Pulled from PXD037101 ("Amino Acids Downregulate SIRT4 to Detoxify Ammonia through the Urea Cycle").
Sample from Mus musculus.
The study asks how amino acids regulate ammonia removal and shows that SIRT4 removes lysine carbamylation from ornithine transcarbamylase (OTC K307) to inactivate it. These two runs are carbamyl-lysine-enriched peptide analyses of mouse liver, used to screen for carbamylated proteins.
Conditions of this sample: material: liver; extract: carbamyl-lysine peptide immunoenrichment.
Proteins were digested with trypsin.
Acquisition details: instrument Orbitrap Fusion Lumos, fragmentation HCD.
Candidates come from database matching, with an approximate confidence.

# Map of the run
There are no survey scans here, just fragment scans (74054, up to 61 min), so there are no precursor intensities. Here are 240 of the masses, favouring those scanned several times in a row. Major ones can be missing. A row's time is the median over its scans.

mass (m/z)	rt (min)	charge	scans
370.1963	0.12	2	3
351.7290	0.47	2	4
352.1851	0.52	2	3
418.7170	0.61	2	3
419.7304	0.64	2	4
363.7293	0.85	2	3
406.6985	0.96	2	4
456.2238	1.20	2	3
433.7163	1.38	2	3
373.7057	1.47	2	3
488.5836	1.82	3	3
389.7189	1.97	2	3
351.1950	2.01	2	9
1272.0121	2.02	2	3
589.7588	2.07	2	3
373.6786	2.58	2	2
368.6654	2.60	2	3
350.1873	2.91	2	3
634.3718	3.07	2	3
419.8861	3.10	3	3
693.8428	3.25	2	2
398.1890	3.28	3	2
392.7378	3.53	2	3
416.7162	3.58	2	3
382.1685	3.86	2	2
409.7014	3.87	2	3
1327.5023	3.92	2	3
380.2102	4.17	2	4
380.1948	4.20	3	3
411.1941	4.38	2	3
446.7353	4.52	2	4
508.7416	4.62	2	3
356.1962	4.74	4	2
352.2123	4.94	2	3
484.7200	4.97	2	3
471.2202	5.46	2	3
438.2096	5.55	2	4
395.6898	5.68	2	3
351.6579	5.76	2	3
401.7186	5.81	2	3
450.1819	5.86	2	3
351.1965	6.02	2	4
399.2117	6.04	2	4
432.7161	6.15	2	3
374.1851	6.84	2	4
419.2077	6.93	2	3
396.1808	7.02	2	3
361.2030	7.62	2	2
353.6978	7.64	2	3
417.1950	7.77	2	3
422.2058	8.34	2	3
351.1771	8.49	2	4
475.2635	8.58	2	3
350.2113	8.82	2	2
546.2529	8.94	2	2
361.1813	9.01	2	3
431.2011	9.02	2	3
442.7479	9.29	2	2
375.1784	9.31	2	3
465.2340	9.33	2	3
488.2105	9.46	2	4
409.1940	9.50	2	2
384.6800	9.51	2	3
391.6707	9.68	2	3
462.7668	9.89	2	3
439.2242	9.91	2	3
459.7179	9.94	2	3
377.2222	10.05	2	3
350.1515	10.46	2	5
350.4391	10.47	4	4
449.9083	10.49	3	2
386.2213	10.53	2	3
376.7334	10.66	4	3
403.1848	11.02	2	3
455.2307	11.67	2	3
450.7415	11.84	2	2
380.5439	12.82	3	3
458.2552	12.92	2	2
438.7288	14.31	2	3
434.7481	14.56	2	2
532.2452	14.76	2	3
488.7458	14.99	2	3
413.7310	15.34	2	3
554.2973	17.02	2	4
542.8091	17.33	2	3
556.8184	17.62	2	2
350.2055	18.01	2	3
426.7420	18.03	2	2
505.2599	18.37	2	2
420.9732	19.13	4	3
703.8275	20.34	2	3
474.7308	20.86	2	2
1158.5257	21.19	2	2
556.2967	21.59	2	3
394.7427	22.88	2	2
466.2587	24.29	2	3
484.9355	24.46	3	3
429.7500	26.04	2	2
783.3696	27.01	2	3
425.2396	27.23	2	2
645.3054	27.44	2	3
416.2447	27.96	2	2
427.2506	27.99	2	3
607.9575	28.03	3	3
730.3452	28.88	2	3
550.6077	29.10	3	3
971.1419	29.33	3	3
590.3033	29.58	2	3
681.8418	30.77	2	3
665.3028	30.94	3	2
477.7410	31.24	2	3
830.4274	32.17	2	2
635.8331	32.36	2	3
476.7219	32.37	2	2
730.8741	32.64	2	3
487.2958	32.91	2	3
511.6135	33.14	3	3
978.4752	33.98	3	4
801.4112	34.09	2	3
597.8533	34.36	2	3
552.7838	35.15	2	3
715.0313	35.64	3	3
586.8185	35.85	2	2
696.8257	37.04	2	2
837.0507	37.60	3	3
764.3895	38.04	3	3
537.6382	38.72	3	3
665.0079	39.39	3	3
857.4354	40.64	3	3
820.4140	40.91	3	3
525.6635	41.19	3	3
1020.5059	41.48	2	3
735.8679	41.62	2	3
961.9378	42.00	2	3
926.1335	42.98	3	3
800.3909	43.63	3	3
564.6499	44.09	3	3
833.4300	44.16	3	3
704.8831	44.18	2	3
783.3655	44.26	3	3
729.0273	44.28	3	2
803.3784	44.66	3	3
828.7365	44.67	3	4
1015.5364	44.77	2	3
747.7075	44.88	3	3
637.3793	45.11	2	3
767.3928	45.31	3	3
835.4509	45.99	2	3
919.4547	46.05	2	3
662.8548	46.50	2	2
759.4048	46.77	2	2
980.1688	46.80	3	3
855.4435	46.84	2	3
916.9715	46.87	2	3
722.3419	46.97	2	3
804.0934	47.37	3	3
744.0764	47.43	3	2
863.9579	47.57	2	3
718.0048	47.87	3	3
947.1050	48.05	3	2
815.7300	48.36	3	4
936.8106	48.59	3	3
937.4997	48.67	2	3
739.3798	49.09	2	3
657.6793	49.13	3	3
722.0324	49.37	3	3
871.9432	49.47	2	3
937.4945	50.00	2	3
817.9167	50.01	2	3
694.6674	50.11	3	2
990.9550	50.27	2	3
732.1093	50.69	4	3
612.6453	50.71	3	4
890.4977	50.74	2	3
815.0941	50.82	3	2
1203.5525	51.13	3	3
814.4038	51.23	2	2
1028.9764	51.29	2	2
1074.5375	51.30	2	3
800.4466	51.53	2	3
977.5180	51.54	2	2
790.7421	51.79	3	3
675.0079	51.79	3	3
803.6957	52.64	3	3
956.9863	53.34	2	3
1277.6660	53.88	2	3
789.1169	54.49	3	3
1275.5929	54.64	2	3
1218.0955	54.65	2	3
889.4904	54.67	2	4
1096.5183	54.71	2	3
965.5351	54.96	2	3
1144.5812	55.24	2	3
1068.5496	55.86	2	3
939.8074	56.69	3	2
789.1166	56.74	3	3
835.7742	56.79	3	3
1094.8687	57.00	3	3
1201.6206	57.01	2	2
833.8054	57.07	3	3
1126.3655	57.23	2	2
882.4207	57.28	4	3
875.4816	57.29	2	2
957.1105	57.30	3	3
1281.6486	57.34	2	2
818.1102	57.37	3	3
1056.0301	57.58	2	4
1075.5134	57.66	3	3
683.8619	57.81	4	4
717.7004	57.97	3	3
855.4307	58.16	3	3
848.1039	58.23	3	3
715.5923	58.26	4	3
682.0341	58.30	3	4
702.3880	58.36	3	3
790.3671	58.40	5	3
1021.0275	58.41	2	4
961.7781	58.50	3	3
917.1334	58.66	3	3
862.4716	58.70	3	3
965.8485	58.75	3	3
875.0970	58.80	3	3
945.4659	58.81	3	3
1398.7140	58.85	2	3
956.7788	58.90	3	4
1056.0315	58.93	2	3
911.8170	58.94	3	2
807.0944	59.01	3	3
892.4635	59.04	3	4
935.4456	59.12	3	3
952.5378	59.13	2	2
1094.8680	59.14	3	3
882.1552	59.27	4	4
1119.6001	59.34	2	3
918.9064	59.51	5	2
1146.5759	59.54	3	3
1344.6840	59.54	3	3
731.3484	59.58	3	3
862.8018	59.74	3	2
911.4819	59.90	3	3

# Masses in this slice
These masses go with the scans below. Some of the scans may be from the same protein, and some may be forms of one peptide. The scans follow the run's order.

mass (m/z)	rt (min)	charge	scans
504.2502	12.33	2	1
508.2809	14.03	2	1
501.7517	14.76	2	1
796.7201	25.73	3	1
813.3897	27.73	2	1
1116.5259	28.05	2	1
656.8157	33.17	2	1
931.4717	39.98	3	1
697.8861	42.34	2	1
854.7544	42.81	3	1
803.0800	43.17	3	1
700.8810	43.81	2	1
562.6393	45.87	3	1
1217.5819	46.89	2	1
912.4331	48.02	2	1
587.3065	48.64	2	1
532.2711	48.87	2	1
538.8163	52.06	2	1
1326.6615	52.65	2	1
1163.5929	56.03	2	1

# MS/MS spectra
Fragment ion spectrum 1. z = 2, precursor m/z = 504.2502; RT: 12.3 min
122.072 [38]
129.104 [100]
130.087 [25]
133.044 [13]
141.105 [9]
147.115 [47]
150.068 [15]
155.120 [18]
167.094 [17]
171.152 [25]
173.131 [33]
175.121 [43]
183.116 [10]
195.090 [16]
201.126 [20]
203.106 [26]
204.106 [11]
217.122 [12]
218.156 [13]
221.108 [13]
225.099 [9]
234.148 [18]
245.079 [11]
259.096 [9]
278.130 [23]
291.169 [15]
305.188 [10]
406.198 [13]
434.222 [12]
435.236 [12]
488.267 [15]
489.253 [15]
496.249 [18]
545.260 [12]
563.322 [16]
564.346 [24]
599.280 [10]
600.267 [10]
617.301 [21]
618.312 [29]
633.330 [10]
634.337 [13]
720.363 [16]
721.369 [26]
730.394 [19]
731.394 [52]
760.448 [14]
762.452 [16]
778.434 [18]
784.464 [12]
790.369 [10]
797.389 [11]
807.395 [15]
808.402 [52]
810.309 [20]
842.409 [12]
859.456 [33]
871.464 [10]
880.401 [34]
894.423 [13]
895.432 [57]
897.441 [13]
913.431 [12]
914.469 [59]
Identified fragments:
  129.10 y1-H2O
  130.09 y1-NH3
  147.12 y1
  173.13 a2
  183.12 b2-H2O
  201.13 b2
  217.12 y2-NH3
  234.15 y2
  305.19 y3
  545.26 y5-NH3
  633.33 y6
  720.36 y7
  790.37 y8-NH3
  807.40 y8
  894.42 y9
Best hit: LSSSAQEASK
Match confidence: 0.90
Source protein: Delta(3,5)-Delta(2,4)-dienoyl-CoA isomerase, mitochondrial (Ech1, O35459)

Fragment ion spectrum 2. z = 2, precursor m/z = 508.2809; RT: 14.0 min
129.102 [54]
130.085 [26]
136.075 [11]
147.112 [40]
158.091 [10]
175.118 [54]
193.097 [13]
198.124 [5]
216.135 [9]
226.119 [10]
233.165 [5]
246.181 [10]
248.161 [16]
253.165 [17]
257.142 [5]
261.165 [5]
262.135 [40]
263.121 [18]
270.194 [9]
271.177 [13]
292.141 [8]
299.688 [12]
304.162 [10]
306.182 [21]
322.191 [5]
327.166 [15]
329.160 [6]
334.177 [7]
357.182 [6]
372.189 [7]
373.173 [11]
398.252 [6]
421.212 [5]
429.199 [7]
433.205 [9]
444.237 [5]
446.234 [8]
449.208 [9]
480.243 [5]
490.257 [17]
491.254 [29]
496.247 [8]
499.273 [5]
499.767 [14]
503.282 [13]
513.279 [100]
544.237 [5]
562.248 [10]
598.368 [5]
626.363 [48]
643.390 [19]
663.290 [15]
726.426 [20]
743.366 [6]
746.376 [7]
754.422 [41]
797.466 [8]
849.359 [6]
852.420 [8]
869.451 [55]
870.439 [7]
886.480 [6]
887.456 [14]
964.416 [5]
Identified fragments:
  129.10 y1-H2O
  130.09 y1-NH3
  147.11 y1
  253.17 b2-NH3
  257.14 b4 2+
  262.14 y2
  270.19 b2
  372.19 y3-H2O
  373.17 y3-NH3
  398.25 b3
  496.25 b4-NH3
  499.27 parent-H2O 2+
  499.77 parent-NH3 2+
  503.28 y4
  513.28 b4
  598.37 a5
  626.36 b5
  726.43 a6
  746.38 y6
  754.42 b6
  852.42 b7-NH3
  869.45 b7
Best hit: LRQDLQDK
Match confidence: 0.99
Source protein: Nucleoprotein TPR (Tpr, F6ZDS4)

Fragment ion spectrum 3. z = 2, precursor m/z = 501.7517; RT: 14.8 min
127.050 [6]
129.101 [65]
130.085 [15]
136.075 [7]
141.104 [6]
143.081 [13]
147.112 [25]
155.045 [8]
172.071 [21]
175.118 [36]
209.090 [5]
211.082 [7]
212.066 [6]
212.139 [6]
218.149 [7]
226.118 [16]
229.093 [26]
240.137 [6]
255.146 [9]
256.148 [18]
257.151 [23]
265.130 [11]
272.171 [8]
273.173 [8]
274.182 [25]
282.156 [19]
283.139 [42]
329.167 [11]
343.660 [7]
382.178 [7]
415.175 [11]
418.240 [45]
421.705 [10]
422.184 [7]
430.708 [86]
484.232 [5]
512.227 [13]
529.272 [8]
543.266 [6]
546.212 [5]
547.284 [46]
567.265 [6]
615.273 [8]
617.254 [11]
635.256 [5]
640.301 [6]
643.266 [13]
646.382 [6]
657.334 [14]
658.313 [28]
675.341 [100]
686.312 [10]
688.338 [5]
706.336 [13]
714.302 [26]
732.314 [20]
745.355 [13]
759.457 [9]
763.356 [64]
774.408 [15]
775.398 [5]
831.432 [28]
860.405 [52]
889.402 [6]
Identified fragments:
  155.05 b2-NH3
  172.07 b2
  175.12 y1
  211.08 b3-H2O
  212.07 b3-NH3
  229.09 b3
  329.17 y6-H2O 2+
  418.24 y4
  529.27 y5-H2O
  547.28 y5
  657.33 y6-H2O
  658.31 y6-NH3
  675.34 y6
  774.41 y7
  831.43 y8
Best hit: GNGVQEGSVR
Match confidence: 0.99
Source protein: Mitochondrial coenzyme A transporter SLC25A42 (Slc25a42, Q8R0Y8)

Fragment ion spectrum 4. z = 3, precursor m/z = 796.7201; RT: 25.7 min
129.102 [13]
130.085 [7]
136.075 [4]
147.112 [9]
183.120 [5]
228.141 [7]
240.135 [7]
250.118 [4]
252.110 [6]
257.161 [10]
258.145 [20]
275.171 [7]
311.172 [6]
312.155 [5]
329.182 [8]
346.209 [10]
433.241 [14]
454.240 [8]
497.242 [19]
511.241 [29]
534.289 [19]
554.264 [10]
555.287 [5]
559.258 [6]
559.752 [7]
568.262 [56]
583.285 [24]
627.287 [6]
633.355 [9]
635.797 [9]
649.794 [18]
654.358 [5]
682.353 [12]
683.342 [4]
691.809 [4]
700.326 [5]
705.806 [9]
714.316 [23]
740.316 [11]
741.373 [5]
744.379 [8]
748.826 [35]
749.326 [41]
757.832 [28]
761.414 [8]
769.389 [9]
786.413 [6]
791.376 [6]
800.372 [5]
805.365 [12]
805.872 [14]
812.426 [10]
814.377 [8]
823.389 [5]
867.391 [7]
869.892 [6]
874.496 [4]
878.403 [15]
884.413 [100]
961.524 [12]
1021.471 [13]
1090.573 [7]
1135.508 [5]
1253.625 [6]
Identified fragments:
  129.10 y1-H2O
  130.09 y1-NH3
  136.08 Imm-Y
  147.11 y1
  228.14 b2
  252.11 internal HN
  257.16 y2-H2O
  258.15 y2-NH3
  275.17 y2
  329.18 y3-NH3
  346.21 y3
  433.24 y4
  454.24 b4
  511.24 b9 2+
  534.29 y5
  555.29 a5
  559.26 b10-H2O 2+
  559.75 b10-NH3 2+
  568.26 b10 2+
  583.29 b5
  633.36 y6
  649.79 b11 2+
  654.36 a6
  682.35 b6
  705.81 b12-NH3 2+
  714.32 b12 2+
  744.38 y7-NH3
  748.83 b13-H2O 2+
  749.33 b13-NH3 2+
  757.83 b13 2+
  761.41 y7
  769.39 b7
  805.37 b14-H2O 2+
  805.87 b14-NH3 2+
  814.38 b14 2+
  867.39 b8-NH3
  869.89 b15-NH3 2+
  874.50 y8
  878.40 b15 2+
  884.41 b8
  961.52 y9
  1021.47 b9
  1090.57 y10
  1135.51 b10
  1253.63 y11
Best hit: RAPEEVSDHNYESIQVTSAQK
Match confidence: 0.99
Source protein: Delta(3,5)-Delta(2,4)-dienoyl-CoA isomerase, mitochondrial (Ech1, O35459)

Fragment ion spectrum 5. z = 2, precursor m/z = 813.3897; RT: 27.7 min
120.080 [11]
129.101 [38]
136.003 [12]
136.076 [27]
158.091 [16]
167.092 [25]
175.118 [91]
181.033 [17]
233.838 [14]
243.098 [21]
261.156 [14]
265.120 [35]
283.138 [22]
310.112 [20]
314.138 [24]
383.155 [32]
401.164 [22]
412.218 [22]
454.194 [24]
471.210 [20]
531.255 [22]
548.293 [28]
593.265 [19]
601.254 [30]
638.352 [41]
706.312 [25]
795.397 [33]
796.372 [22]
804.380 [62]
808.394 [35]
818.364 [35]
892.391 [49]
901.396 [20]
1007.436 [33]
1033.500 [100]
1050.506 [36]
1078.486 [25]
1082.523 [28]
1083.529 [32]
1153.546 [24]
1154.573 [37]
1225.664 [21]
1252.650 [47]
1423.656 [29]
Identified fragments:
  120.08 Imm-F
  136.08 Imm-Y
  158.09 y1-NH3
  175.12 y1
  265.12 a2
  531.26 y4-NH3
  593.27 b5
  804.38 parent-H2O 2+
  808.39 y6
  818.36 b7
  1033.50 y8
  1078.49 b9
Best hit: EYSGRPQPYPFER
Match confidence: 0.90
Source protein: Mitochondrial coenzyme A transporter SLC25A42 (Slc25a42, Q8R0Y8)

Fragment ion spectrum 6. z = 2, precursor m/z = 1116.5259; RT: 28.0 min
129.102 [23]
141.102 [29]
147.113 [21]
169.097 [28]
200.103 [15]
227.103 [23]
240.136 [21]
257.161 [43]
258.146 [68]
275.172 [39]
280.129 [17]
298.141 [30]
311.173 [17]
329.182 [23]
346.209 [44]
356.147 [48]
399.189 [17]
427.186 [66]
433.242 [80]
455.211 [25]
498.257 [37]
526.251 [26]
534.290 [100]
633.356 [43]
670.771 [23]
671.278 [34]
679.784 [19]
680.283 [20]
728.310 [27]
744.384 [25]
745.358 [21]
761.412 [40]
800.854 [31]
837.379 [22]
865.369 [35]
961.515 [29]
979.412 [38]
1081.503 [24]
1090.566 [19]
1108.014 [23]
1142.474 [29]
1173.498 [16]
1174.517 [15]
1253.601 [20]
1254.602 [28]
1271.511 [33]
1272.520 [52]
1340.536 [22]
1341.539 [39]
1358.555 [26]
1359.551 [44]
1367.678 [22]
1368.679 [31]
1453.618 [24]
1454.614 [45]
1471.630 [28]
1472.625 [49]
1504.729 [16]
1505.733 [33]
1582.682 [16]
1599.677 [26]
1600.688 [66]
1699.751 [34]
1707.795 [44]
Relative to scan 4, the neutral mass is about 156.10 Da lighter. The peaks in common include that scan's y2, y3, y4, y5, y6, y7, y9 and y10. Shifted by that mass: scan 4's b4 to 298.14 (b3 here), b5 to 427.19 (b4 here), b6 to 526.25 (b5 here), b8 to 728.31 (b7 here), b9 to 865.37 (b8 here).
Identified fragments:
  129.10 y1-H2O
  141.10 a2
  147.11 y1
  169.10 b2
  200.10 internal AQ
  227.10 internal PE
  257.16 y2-H2O
  258.15 y2-NH3
  275.17 y2
  280.13 b3-H2O
  298.14 b3
  329.18 y3-NH3
  346.21 y3
  356.15 internal PEE
  399.19 a4
  427.19 b4
  433.24 y4
  455.21 internal PEEV
  498.26 a5
  526.25 b5
  534.29 y5
  633.36 y6
  670.77 b12-H2O 2+
  671.28 b12-NH3 2+
  679.78 b12 2+
  680.28 b12 2+ isotope
  728.31 b7
  744.38 y7-NH3
  761.41 y7
  837.38 a8
  865.37 b8
  961.52 y9
  979.41 b9
  1090.57 y10
  1108.01 parent-NH3 2+
  1142.47 b10
  1271.51 b11
  1272.52 b11 isotope
  1340.54 b12-H2O
  1341.54 b12-NH3
  1358.56 b12
  1367.68 y12
  1368.68 y12 isotope
  1453.62 b13-H2O
  1454.61 b13-NH3
  1471.63 b13
  1472.63 b13 isotope
  1504.73 y13
  1582.68 b14-NH3
  1599.68 b14
Best hit: APEEVSDHNYESIQVTSAQK
Match confidence: 0.99
Source protein: Delta(3,5)-Delta(2,4)-dienoyl-CoA isomerase, mitochondrial (Ech1, O35459)

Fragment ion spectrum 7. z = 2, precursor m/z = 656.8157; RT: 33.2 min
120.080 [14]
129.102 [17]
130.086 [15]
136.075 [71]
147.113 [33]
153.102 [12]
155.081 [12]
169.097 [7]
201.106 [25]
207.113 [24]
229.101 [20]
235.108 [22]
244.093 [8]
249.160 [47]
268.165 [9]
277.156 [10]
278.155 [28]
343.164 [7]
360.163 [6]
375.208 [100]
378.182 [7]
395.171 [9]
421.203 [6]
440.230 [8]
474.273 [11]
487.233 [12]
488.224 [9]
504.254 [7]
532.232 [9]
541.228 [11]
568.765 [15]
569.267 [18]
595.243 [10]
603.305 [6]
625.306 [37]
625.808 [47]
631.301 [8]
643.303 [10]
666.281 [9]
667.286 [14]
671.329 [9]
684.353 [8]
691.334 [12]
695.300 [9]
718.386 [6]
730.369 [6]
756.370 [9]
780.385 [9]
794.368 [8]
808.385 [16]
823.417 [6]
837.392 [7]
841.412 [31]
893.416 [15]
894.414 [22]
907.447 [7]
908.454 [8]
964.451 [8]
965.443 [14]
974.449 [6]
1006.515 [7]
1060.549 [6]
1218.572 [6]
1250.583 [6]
Identified fragments: no ion series assigned
Best hit: no peptide assigned
Part of the spectrum fits: LYEQHHVVQDMLVPMK [z=3] - y1 147.11, b2 277.16, y2 278.16, y3 375.21, y4 474.27, b7 907.45, b8 1006.52, y9 1060.55

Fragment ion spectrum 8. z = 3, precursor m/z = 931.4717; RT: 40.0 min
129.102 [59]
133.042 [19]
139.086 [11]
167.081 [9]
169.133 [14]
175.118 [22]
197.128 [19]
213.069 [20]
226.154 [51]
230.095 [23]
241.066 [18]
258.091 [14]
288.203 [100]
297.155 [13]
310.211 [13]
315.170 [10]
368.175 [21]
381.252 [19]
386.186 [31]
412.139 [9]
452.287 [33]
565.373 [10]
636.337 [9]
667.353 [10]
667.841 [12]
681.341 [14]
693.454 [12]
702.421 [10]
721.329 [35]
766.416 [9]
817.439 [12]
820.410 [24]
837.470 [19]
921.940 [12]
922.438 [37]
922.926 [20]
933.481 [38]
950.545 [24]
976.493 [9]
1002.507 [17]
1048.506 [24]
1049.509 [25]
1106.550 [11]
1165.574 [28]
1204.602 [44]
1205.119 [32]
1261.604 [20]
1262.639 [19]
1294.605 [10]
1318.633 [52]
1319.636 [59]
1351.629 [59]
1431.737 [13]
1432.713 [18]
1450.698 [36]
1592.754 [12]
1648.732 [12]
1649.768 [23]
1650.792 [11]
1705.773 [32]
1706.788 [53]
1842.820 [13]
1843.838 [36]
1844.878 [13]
Identified fragments:
  133.04 a1
  169.13 internal PV-CO
  175.12 y1
  197.13 internal PV
  226.15 internal PK
  230.10 a2
  258.09 b2
  288.20 y2
  310.21 internal PVI
  368.18 b3-H2O
  381.25 internal PVIA
  386.19 b3
  412.14 internal HGGC[+57.0215]
  452.29 internal PVIAA
  565.37 internal PVIAAI
  681.34 b13 2+
  721.33 y6
  766.42 b7
  820.41 y7
  837.47 b8
  921.94 y18 2+
  933.48 y8
  950.55 b9
  1048.51 y9
  1049.51 y21 2+
  1106.55 b23-H2O 2+
  1204.60 y11
  1261.60 y12
  1318.63 y13
  1319.64 y13 isotope
  1431.74 y14
  1705.77 y17
  1706.79 y17 isotope
Best hit: C[+57.0215]PKPVIAAIHGGC[+57.0215]IGGGVDLVSAC[+57.0215]DIR
Match confidence: 0.99
Source protein: Delta(3,5)-Delta(2,4)-dienoyl-CoA isomerase, mitochondrial (Ech1, O35459)

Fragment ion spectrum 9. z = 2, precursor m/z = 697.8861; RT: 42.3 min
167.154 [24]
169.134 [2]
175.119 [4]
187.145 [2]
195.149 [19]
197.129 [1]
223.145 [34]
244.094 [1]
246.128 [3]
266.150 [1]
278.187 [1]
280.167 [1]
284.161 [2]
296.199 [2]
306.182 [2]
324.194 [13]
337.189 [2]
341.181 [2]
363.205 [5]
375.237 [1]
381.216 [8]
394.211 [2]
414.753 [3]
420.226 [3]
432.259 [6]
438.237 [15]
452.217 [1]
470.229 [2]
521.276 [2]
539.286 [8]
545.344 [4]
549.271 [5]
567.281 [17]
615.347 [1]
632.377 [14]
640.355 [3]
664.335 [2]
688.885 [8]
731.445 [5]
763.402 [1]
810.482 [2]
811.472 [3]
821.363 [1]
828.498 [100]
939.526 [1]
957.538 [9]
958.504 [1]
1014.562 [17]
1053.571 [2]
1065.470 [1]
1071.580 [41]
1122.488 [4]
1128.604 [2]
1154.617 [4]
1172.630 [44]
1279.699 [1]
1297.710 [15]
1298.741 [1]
Identified fragments: no ion series assigned
Best hit: not identified

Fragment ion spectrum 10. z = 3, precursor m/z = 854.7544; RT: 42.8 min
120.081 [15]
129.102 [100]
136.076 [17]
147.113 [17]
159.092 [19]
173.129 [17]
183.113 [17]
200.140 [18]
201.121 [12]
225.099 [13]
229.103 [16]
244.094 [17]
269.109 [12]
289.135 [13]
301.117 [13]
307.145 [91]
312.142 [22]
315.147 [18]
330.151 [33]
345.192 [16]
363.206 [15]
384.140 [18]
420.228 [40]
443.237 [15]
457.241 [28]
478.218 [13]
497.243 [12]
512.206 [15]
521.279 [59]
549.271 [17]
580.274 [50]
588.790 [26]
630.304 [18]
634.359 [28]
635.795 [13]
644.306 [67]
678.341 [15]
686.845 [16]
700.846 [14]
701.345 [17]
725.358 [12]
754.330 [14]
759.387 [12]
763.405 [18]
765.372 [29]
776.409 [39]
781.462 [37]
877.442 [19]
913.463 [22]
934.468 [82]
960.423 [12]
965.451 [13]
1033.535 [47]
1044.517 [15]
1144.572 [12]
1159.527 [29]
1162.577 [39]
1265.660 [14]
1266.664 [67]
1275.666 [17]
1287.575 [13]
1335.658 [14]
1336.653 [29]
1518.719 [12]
Identified fragments:
  129.10 y1-H2O
  136.08 Imm-Y
  147.11 y1
  159.09 Imm-W
  183.11 b2-NH3
  200.14 b2
  244.09 internal DQ
  269.11 internal HM
  289.14 y2-H2O
  301.12 internal GNE
  307.15 y2
  315.15 internal WQ
  345.19 b3-H2O
  363.21 b3
  420.23 y3
  457.24 b7 2+
  521.28 y4
  580.27 b9 2+
  634.36 y5
  635.80 b10-NH3 2+
  644.31 b10 2+
  700.85 b11 2+
  701.35 b11 2+ isotope
  759.39 b6-NH3
  763.41 y6
  765.37 b12 2+
  776.41 b6
  877.44 y7
  913.46 b7
  934.47 y8
  1033.54 y9
  1044.52 b8
  1144.57 y10-H2O
  1159.53 b9
  1162.58 y10
  1275.67 y11
  1287.58 b10
  1518.72 y13
Best hit: KAYWQVHMDQLEVGNELTLC[+57.0215]K
Match confidence: 0.99
Source protein: Cathepsin D (Ctsd, P18242)

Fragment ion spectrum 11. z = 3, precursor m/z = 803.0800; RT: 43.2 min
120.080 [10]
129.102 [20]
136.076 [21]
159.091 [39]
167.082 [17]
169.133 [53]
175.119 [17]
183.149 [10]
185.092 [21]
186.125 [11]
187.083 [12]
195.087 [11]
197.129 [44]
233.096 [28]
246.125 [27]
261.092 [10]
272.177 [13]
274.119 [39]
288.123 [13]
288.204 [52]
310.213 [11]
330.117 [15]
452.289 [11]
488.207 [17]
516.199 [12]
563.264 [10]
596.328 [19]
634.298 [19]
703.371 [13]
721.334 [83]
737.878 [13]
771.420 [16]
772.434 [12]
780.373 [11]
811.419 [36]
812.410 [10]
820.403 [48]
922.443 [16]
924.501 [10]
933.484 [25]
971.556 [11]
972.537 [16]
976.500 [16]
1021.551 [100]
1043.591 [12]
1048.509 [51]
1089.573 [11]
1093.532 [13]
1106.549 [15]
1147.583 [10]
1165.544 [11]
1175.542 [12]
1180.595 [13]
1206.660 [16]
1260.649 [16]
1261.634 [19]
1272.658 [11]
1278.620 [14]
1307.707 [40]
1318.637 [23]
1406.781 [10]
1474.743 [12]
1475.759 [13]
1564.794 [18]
Compared with scan 8, the neutral mass is about 385.18 Da lighter. Shared peaks include that scan's y1, y2, y6, y7, y8, y9 and y13. Shifted by that mass: scan 8's b8 to 452.29 (b5 here).
Identified fragments:
  169.13 a2
  175.12 y1
  195.09 internal HG
  197.13 b2
  288.20 y2
  310.21 b3
  452.29 b5
  563.26 y4
  634.30 y5
  721.33 y6
  737.88 b16 2+
  820.40 y7
  933.48 y8
  976.50 b10
  1048.51 y9
  1089.57 b11
  1147.58 y10
  1260.65 b14
  1261.63 y12
  1318.64 y13
  1474.74 b16
  1475.76 b16 isotope
Best hit: PVIAAIHGGC[+57.0215]IGGGVDLVSAC[+57.0215]DIR
Match confidence: 0.99
Source protein: Delta(3,5)-Delta(2,4)-dienoyl-CoA isomerase, mitochondrial (Ech1, O35459)

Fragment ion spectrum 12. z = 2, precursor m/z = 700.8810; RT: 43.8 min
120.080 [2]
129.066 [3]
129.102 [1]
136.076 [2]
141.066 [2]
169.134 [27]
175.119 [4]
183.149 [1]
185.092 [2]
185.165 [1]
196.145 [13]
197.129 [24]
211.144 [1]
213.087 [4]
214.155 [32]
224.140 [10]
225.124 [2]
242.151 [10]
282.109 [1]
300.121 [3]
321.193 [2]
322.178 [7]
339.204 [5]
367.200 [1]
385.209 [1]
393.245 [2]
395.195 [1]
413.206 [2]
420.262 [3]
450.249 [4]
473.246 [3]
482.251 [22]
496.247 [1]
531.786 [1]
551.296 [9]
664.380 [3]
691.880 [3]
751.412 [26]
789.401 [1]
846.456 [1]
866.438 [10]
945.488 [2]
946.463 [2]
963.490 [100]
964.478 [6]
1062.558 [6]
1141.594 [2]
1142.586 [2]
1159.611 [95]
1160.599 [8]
Identified fragments:
  120.08 Imm-F
  169.13 internal PV-CO
  175.12 y1
  183.15 internal LP-CO
  185.09 internal PD-CO
  197.13 internal PV
  211.14 internal LP
  213.09 internal PD
  214.16 a2
  224.14 b2-H2O
  225.12 b2-NH3
  242.15 b2
  282.11 internal PDS-H2O
  300.12 internal PDS
  321.19 b3-H2O
  322.18 b3-NH3
  339.20 b3
  367.20 y7-H2O 2+
  413.21 internal PDSI
  420.26 b4-H2O
  450.25 y4
  473.25 y9-H2O 2+
  482.25 y9 2+
  531.79 y10 2+
  551.30 y5
  664.38 y6
  691.88 parent-H2O 2+
  751.41 y7
  866.44 y8
  945.49 y9-H2O
  946.46 y9-NH3
  963.49 y9
  1062.56 y10
  1141.59 y11-H2O
  1142.59 y11-NH3
  1159.61 y11
Best hit: QLPVPDSITGFAR
Match confidence: 0.99
Source protein: CDGSH iron-sulfur domain-containing protein 2 (Cisd2, Q9CQB5)

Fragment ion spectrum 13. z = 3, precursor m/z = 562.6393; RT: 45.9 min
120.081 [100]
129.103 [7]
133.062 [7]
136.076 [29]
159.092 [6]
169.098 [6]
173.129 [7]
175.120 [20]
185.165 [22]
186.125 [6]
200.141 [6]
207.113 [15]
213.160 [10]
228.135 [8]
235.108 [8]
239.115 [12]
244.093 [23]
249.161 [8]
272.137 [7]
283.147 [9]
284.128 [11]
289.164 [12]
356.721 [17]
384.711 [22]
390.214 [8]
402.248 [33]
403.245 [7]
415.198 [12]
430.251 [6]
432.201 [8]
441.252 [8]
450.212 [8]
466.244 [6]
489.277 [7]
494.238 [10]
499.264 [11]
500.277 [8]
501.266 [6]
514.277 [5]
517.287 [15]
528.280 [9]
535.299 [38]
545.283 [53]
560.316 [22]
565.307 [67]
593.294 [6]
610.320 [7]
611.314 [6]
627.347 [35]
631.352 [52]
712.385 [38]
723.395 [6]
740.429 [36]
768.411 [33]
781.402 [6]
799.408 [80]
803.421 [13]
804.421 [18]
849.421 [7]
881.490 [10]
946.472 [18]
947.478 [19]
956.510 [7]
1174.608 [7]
Identified fragments:
  120.08 Imm-F
  136.08 Imm-Y
  175.12 y1
  185.17 a2
  200.14 internal NI-CO
  207.11 internal FS-CO
  213.16 b2
  228.14 internal NI
  235.11 internal FS
  272.14 y2-NH3
  289.16 y2
  402.25 y3
  415.20 internal DK[+57.0215]N
  528.28 internal DK[+57.0215]NI
  560.32 internal K[+57.0215]NIF
  565.31 y4
  610.32 b5-NH3
  627.35 b5
  712.39 y5
  723.40 b6-NH3
  740.43 b6
  781.40 y6-H2O
  799.41 y6
  946.47 y7
  947.48 y7 isotope
  956.51 b8-H2O
Best hit: LVDK[+57.0215]NIFSFYLNR
Match confidence: 0.70
Source protein: Cathepsin D (Ctsd, P18242), if the peptide is right

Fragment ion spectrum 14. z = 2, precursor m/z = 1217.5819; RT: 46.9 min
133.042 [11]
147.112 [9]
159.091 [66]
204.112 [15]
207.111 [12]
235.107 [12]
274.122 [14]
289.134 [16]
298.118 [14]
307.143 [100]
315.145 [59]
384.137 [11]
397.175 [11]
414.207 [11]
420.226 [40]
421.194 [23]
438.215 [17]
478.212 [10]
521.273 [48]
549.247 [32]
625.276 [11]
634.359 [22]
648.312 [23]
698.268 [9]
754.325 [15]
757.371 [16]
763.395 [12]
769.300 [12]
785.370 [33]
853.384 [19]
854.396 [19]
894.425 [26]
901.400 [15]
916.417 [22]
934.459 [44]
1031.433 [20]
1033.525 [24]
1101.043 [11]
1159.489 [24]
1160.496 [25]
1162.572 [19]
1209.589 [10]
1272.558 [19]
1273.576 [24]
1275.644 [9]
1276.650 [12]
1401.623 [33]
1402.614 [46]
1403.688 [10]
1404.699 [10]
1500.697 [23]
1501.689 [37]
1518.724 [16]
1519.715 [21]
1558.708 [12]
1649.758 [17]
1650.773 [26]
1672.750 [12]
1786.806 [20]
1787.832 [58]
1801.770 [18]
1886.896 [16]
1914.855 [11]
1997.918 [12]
Relative to scan 10, the neutral mass is about 128.09 Da lighter. Recurring here: that scan's y4, y5, y6, y8, y9, y10, y11 and y13. Moved by the same mass: that scan's b3 to 235.11 (b2 here), b6 to 648.31 (b5 here), b7 to 785.37 (b6 here), b8 to 916.42 (b7 here), b9 to 1031.43 (b8 here).
Identified fragments:
  133.04 Imm-C(cam)
  147.11 y1
  159.09 Imm-W
  207.11 a2
  235.11 b2
  274.12 internal LC[+57.0215]
  289.13 y2-H2O
  307.14 y2
  315.15 internal WQ
  420.23 y3
  421.19 b3
  521.27 y4
  549.25 b4
  634.36 y5
  648.31 b5
  757.37 a6
  763.40 y6
  785.37 b6
  916.42 b7
  934.46 y8
  1031.43 b8
  1033.53 y9
  1159.49 b9
  1160.50 b9 isotope
  1162.57 y10
  1272.56 b10
  1275.64 y11
  1276.65 y11 isotope
  1401.62 b11
  1500.70 b12
  1501.69 b12 isotope
  1518.72 y13
  1519.72 y13 isotope
  1649.76 y14
  1650.77 y14 isotope
  1997.92 b17-NH3
Best hit: AYWQVHMDQLEVGNELTLC[+57.0215]K
Match confidence: 0.99
Source protein: Cathepsin D (Ctsd, P18242)

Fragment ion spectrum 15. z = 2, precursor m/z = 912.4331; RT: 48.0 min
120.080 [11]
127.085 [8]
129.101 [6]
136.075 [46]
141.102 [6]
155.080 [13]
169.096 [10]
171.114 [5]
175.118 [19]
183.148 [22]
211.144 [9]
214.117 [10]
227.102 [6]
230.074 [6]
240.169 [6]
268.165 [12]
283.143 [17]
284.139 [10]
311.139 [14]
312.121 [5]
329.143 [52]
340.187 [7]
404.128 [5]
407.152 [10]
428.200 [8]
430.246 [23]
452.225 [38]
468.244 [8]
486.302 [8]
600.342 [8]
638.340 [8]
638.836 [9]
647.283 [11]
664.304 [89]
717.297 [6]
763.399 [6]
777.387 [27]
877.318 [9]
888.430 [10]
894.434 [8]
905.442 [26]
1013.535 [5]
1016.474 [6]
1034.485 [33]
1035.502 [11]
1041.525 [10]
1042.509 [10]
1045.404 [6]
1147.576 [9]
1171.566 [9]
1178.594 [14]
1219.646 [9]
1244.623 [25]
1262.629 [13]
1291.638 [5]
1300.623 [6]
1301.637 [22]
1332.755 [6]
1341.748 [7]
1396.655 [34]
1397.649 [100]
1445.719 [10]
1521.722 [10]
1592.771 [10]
Identified fragments:
  120.08 Imm-F
  136.08 Imm-Y
  175.12 y1
  214.12 b2
  311.14 b3-H2O
  312.12 b3-NH3
  329.14 b3
  486.30 y4
  600.34 y5
  763.40 y6
  894.43 y7
  1041.53 y8
  1396.66 y11
  1592.77 y13-H2O
Best hit: VNDVPEEFMYNPLTR
Match confidence: 0.99
Source protein: Protein transport protein Sec24A (Sec24a, Q3U2P1)

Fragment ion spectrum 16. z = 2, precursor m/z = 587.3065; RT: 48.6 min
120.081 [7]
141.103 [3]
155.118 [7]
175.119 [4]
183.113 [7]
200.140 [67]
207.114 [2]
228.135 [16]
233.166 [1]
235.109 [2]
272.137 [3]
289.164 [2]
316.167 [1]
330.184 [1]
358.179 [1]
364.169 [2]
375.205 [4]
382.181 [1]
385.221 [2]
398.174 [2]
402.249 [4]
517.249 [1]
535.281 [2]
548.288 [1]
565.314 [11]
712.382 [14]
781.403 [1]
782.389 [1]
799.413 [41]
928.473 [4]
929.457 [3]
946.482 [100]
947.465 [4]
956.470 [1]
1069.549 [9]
Identified fragments:
  120.08 Imm-F
  175.12 y1
  200.14 a2
  207.11 internal FS-CO
  228.14 b2
  235.11 internal FS
  272.14 y2-NH3
  289.16 y2
  358.18 b3-NH3
  364.17 internal FSF-H2O
  375.21 b3
  382.18 internal FSF
  385.22 y3-NH3
  398.17 internal SFY
  402.25 y3
  548.29 y4-NH3
  565.31 y4
  712.38 y5
  781.40 y6-H2O
  782.39 y6-NH3
  799.41 y6
  928.47 y7-H2O
  929.46 y7-NH3
  946.48 y7
Best hit: NIFSFYLNR
Match confidence: 0.99
Source protein: Cathepsin D (Ctsd, P18242)

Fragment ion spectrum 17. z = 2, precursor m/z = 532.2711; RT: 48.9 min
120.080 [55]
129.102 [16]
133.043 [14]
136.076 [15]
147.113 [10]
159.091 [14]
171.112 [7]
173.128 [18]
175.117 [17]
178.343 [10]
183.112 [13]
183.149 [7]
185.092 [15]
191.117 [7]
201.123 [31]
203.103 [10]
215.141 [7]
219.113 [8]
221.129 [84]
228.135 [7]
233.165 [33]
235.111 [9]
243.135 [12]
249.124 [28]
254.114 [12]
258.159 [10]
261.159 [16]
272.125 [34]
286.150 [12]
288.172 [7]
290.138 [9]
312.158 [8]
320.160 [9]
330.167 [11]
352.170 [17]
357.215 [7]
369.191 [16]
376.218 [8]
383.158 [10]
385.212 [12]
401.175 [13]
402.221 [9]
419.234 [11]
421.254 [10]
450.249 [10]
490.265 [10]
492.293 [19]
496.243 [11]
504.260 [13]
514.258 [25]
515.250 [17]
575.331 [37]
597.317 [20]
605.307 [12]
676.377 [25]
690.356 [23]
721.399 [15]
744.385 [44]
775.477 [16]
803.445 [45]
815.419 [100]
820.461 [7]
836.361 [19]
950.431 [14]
Identified fragments:
  120.08 Imm-F
  175.12 y1
  221.13 a2
  249.12 b2
  286.15 y2-NH3
  320.16 b3
  450.25 y3
  597.32 y4
  744.39 y5
  815.42 y6
Best hit: TFAFFFQR
Match confidence: 0.99
Source protein: Vesicle transport protein GOT1A (Golt1a, Q9DCQ3)

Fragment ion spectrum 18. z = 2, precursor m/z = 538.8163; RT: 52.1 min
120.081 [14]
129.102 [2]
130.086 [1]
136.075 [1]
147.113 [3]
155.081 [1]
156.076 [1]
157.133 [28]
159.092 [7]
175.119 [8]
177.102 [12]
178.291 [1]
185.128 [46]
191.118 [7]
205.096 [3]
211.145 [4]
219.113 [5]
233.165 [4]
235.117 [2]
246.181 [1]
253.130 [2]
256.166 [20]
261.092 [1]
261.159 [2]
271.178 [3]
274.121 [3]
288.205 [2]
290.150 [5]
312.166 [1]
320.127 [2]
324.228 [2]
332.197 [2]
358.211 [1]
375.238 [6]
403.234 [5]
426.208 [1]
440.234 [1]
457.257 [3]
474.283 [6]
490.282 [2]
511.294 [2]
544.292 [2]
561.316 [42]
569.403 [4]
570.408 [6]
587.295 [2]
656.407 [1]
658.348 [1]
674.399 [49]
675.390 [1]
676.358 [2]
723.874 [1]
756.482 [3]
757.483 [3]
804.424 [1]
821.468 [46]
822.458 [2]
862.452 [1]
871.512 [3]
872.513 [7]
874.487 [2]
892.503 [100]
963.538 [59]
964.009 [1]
Identified fragments:
  120.08 Imm-F
  157.13 a2
  159.09 Imm-W
  175.12 y1
  185.13 b2
  191.12 internal AF-CO
  219.11 internal AF
  233.17 internal FI-CO
  256.17 b3
  261.16 internal FI
  271.18 y2-NH3
  274.12 internal SW
  288.21 y2
  290.15 internal AAF
  332.20 internal AFI
  375.24 a4
  403.23 b4
  457.26 y3-NH3
  474.28 y3
  544.29 y4-NH3
  561.32 y4
  674.40 y5
  821.47 y6
  874.49 y7-H2O
  892.50 y7
  963.54 y8
Best hit: IAAFISWLR
Match confidence: 0.99
Source protein: Protein transport protein Sec24A (Sec24a, Q3U2P1)

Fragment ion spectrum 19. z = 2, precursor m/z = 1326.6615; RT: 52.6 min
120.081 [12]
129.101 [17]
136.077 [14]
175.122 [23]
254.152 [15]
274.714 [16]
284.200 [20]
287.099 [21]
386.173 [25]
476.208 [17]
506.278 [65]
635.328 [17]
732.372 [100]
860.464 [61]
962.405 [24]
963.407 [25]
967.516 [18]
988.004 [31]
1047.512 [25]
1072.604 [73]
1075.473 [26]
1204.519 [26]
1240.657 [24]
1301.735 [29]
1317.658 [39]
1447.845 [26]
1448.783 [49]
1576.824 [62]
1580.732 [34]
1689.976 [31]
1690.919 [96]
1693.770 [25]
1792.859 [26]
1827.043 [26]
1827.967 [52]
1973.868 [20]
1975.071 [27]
Identified fragments:
  120.08 Imm-F
  136.08 Imm-Y
  175.12 y1
  287.10 b3
  386.17 b4
  506.28 y4
  732.37 y6
  860.46 y7
  962.41 b8
  963.41 b8 isotope
  1072.60 y9
  1075.47 b9
  1204.52 b10
  1317.66 parent-NH3 2+
  1576.82 y13
Best hit: GDNVYEFHLEFLDLVKPEPAYR with an M+1 precursor
Match confidence: 0.90
Source protein: Very-long-chain (3R)-3-hydroxyacyl-CoA dehydratase 3 (Hacd3, Q8K2C9)

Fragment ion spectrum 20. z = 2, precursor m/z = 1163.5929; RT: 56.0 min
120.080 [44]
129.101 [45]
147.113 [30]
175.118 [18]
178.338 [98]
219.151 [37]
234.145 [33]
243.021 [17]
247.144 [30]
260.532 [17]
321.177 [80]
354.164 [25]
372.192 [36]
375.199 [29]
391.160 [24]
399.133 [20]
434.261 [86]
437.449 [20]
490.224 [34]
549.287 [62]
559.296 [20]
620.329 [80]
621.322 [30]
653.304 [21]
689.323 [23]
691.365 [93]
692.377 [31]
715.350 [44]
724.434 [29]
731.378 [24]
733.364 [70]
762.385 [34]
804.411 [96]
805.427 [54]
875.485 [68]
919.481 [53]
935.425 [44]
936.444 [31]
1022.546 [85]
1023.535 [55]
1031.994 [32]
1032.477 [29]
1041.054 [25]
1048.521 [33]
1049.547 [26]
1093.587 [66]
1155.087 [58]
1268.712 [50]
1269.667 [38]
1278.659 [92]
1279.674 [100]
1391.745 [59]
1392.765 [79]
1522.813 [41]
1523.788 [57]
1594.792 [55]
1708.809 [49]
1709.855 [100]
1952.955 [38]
Identified fragments:
  120.08 Imm-F
  129.10 y1-H2O
  147.11 y1
  219.15 a2
  234.15 y2
  247.14 b2
  321.18 y3
  375.20 b3
  391.16 internal FQD
  434.26 y4
  490.22 b4
  549.29 y5
  620.33 y6
  691.37 y7
  715.35 b6-H2O
  733.36 b6
  875.49 y9
  935.43 b8
  1022.55 y10
  1031.99 y20-NH3 2+
  1048.52 b9
  1093.59 y11
  1155.09 parent-NH3 2+
  1278.66 y13
  1391.75 y14
  1522.81 y15
Best hit: VFQDKDAMLNAAFALAADISSK
Match confidence: 0.99
Source protein: Delta(3,5)-Delta(2,4)-dienoyl-CoA isomerase, mitochondrial (Ech1, O35459)

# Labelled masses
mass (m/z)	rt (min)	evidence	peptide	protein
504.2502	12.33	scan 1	LSSSAQEASK	Ech1
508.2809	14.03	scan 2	LRQDLQDK	Tpr
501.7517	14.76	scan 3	GNGVQEGSVR	Slc25a42
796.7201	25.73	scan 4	RAPEEVSDHNYESIQVTSAQK	Ech1
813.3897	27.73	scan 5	EYSGRPQPYPFER	Slc25a42
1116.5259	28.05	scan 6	APEEVSDHNYESIQVTSAQK	Ech1
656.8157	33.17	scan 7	not assigned	-
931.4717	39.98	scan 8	C[+57.0215]PKPVIAAIHGGC[+57.0215]IGGGVDLVSAC[+57.0215]DIR	Ech1
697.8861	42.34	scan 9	not assigned	-
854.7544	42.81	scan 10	KAYWQVHMDQLEVGNELTLC[+57.0215]K	Ctsd
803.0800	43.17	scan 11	PVIAAIHGGC[+57.0215]IGGGVDLVSAC[+57.0215]DIR	Ech1
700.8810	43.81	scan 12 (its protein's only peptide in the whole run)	QLPVPDSITGFAR	Cisd2 (rests on one peptide)
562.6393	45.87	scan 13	LVDK[+57.0215]NIFSFYLNR (uncertain)	Ctsd, if the peptide is right
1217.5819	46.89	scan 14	AYWQVHMDQLEVGNELTLC[+57.0215]K	Ctsd
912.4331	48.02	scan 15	VNDVPEEFMYNPLTR	Sec24a
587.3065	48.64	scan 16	NIFSFYLNR	Ctsd
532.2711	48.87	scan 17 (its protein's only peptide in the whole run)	TFAFFFQR	Golt1a (rests on one peptide)
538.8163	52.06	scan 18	IAAFISWLR	Sec24a
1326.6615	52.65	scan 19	GDNVYEFHLEFLDLVKPEPAYR with an M+1 precursor	Hacd3
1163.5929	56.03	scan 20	VFQDKDAMLNAAFALAADISSK	Ech1

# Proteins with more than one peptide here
- Scans 1, 4, 6, 8, 11 and 20: 6 peptides of Delta(3,5)-Delta(2,4)-dienoyl-CoA isomerase, mitochondrial (Ech1, O35459). These scans cover residues 34-64, 158-184 and 245-266 of its 327 residues.
- Scans 3 and 5: 2 peptides of Mitochondrial coenzyme A transporter SLC25A42 (Slc25a42, Q8R0Y8). These scans cover residues 2-11 and 217-229 of its 318 residues.
- Scans 10, 14 and 16: 3 peptides of Cathepsin D (Ctsd, P18242). These scans cover residues 225-233 and 265-285 of its 410 residues. Scan 13 may belong here too.
- Scans 15 and 18: 2 peptides of Protein transport protein Sec24A (Sec24a, Q3U2P1). These scans cover residues 455-469 and 1032-1040 of its 1090 residues.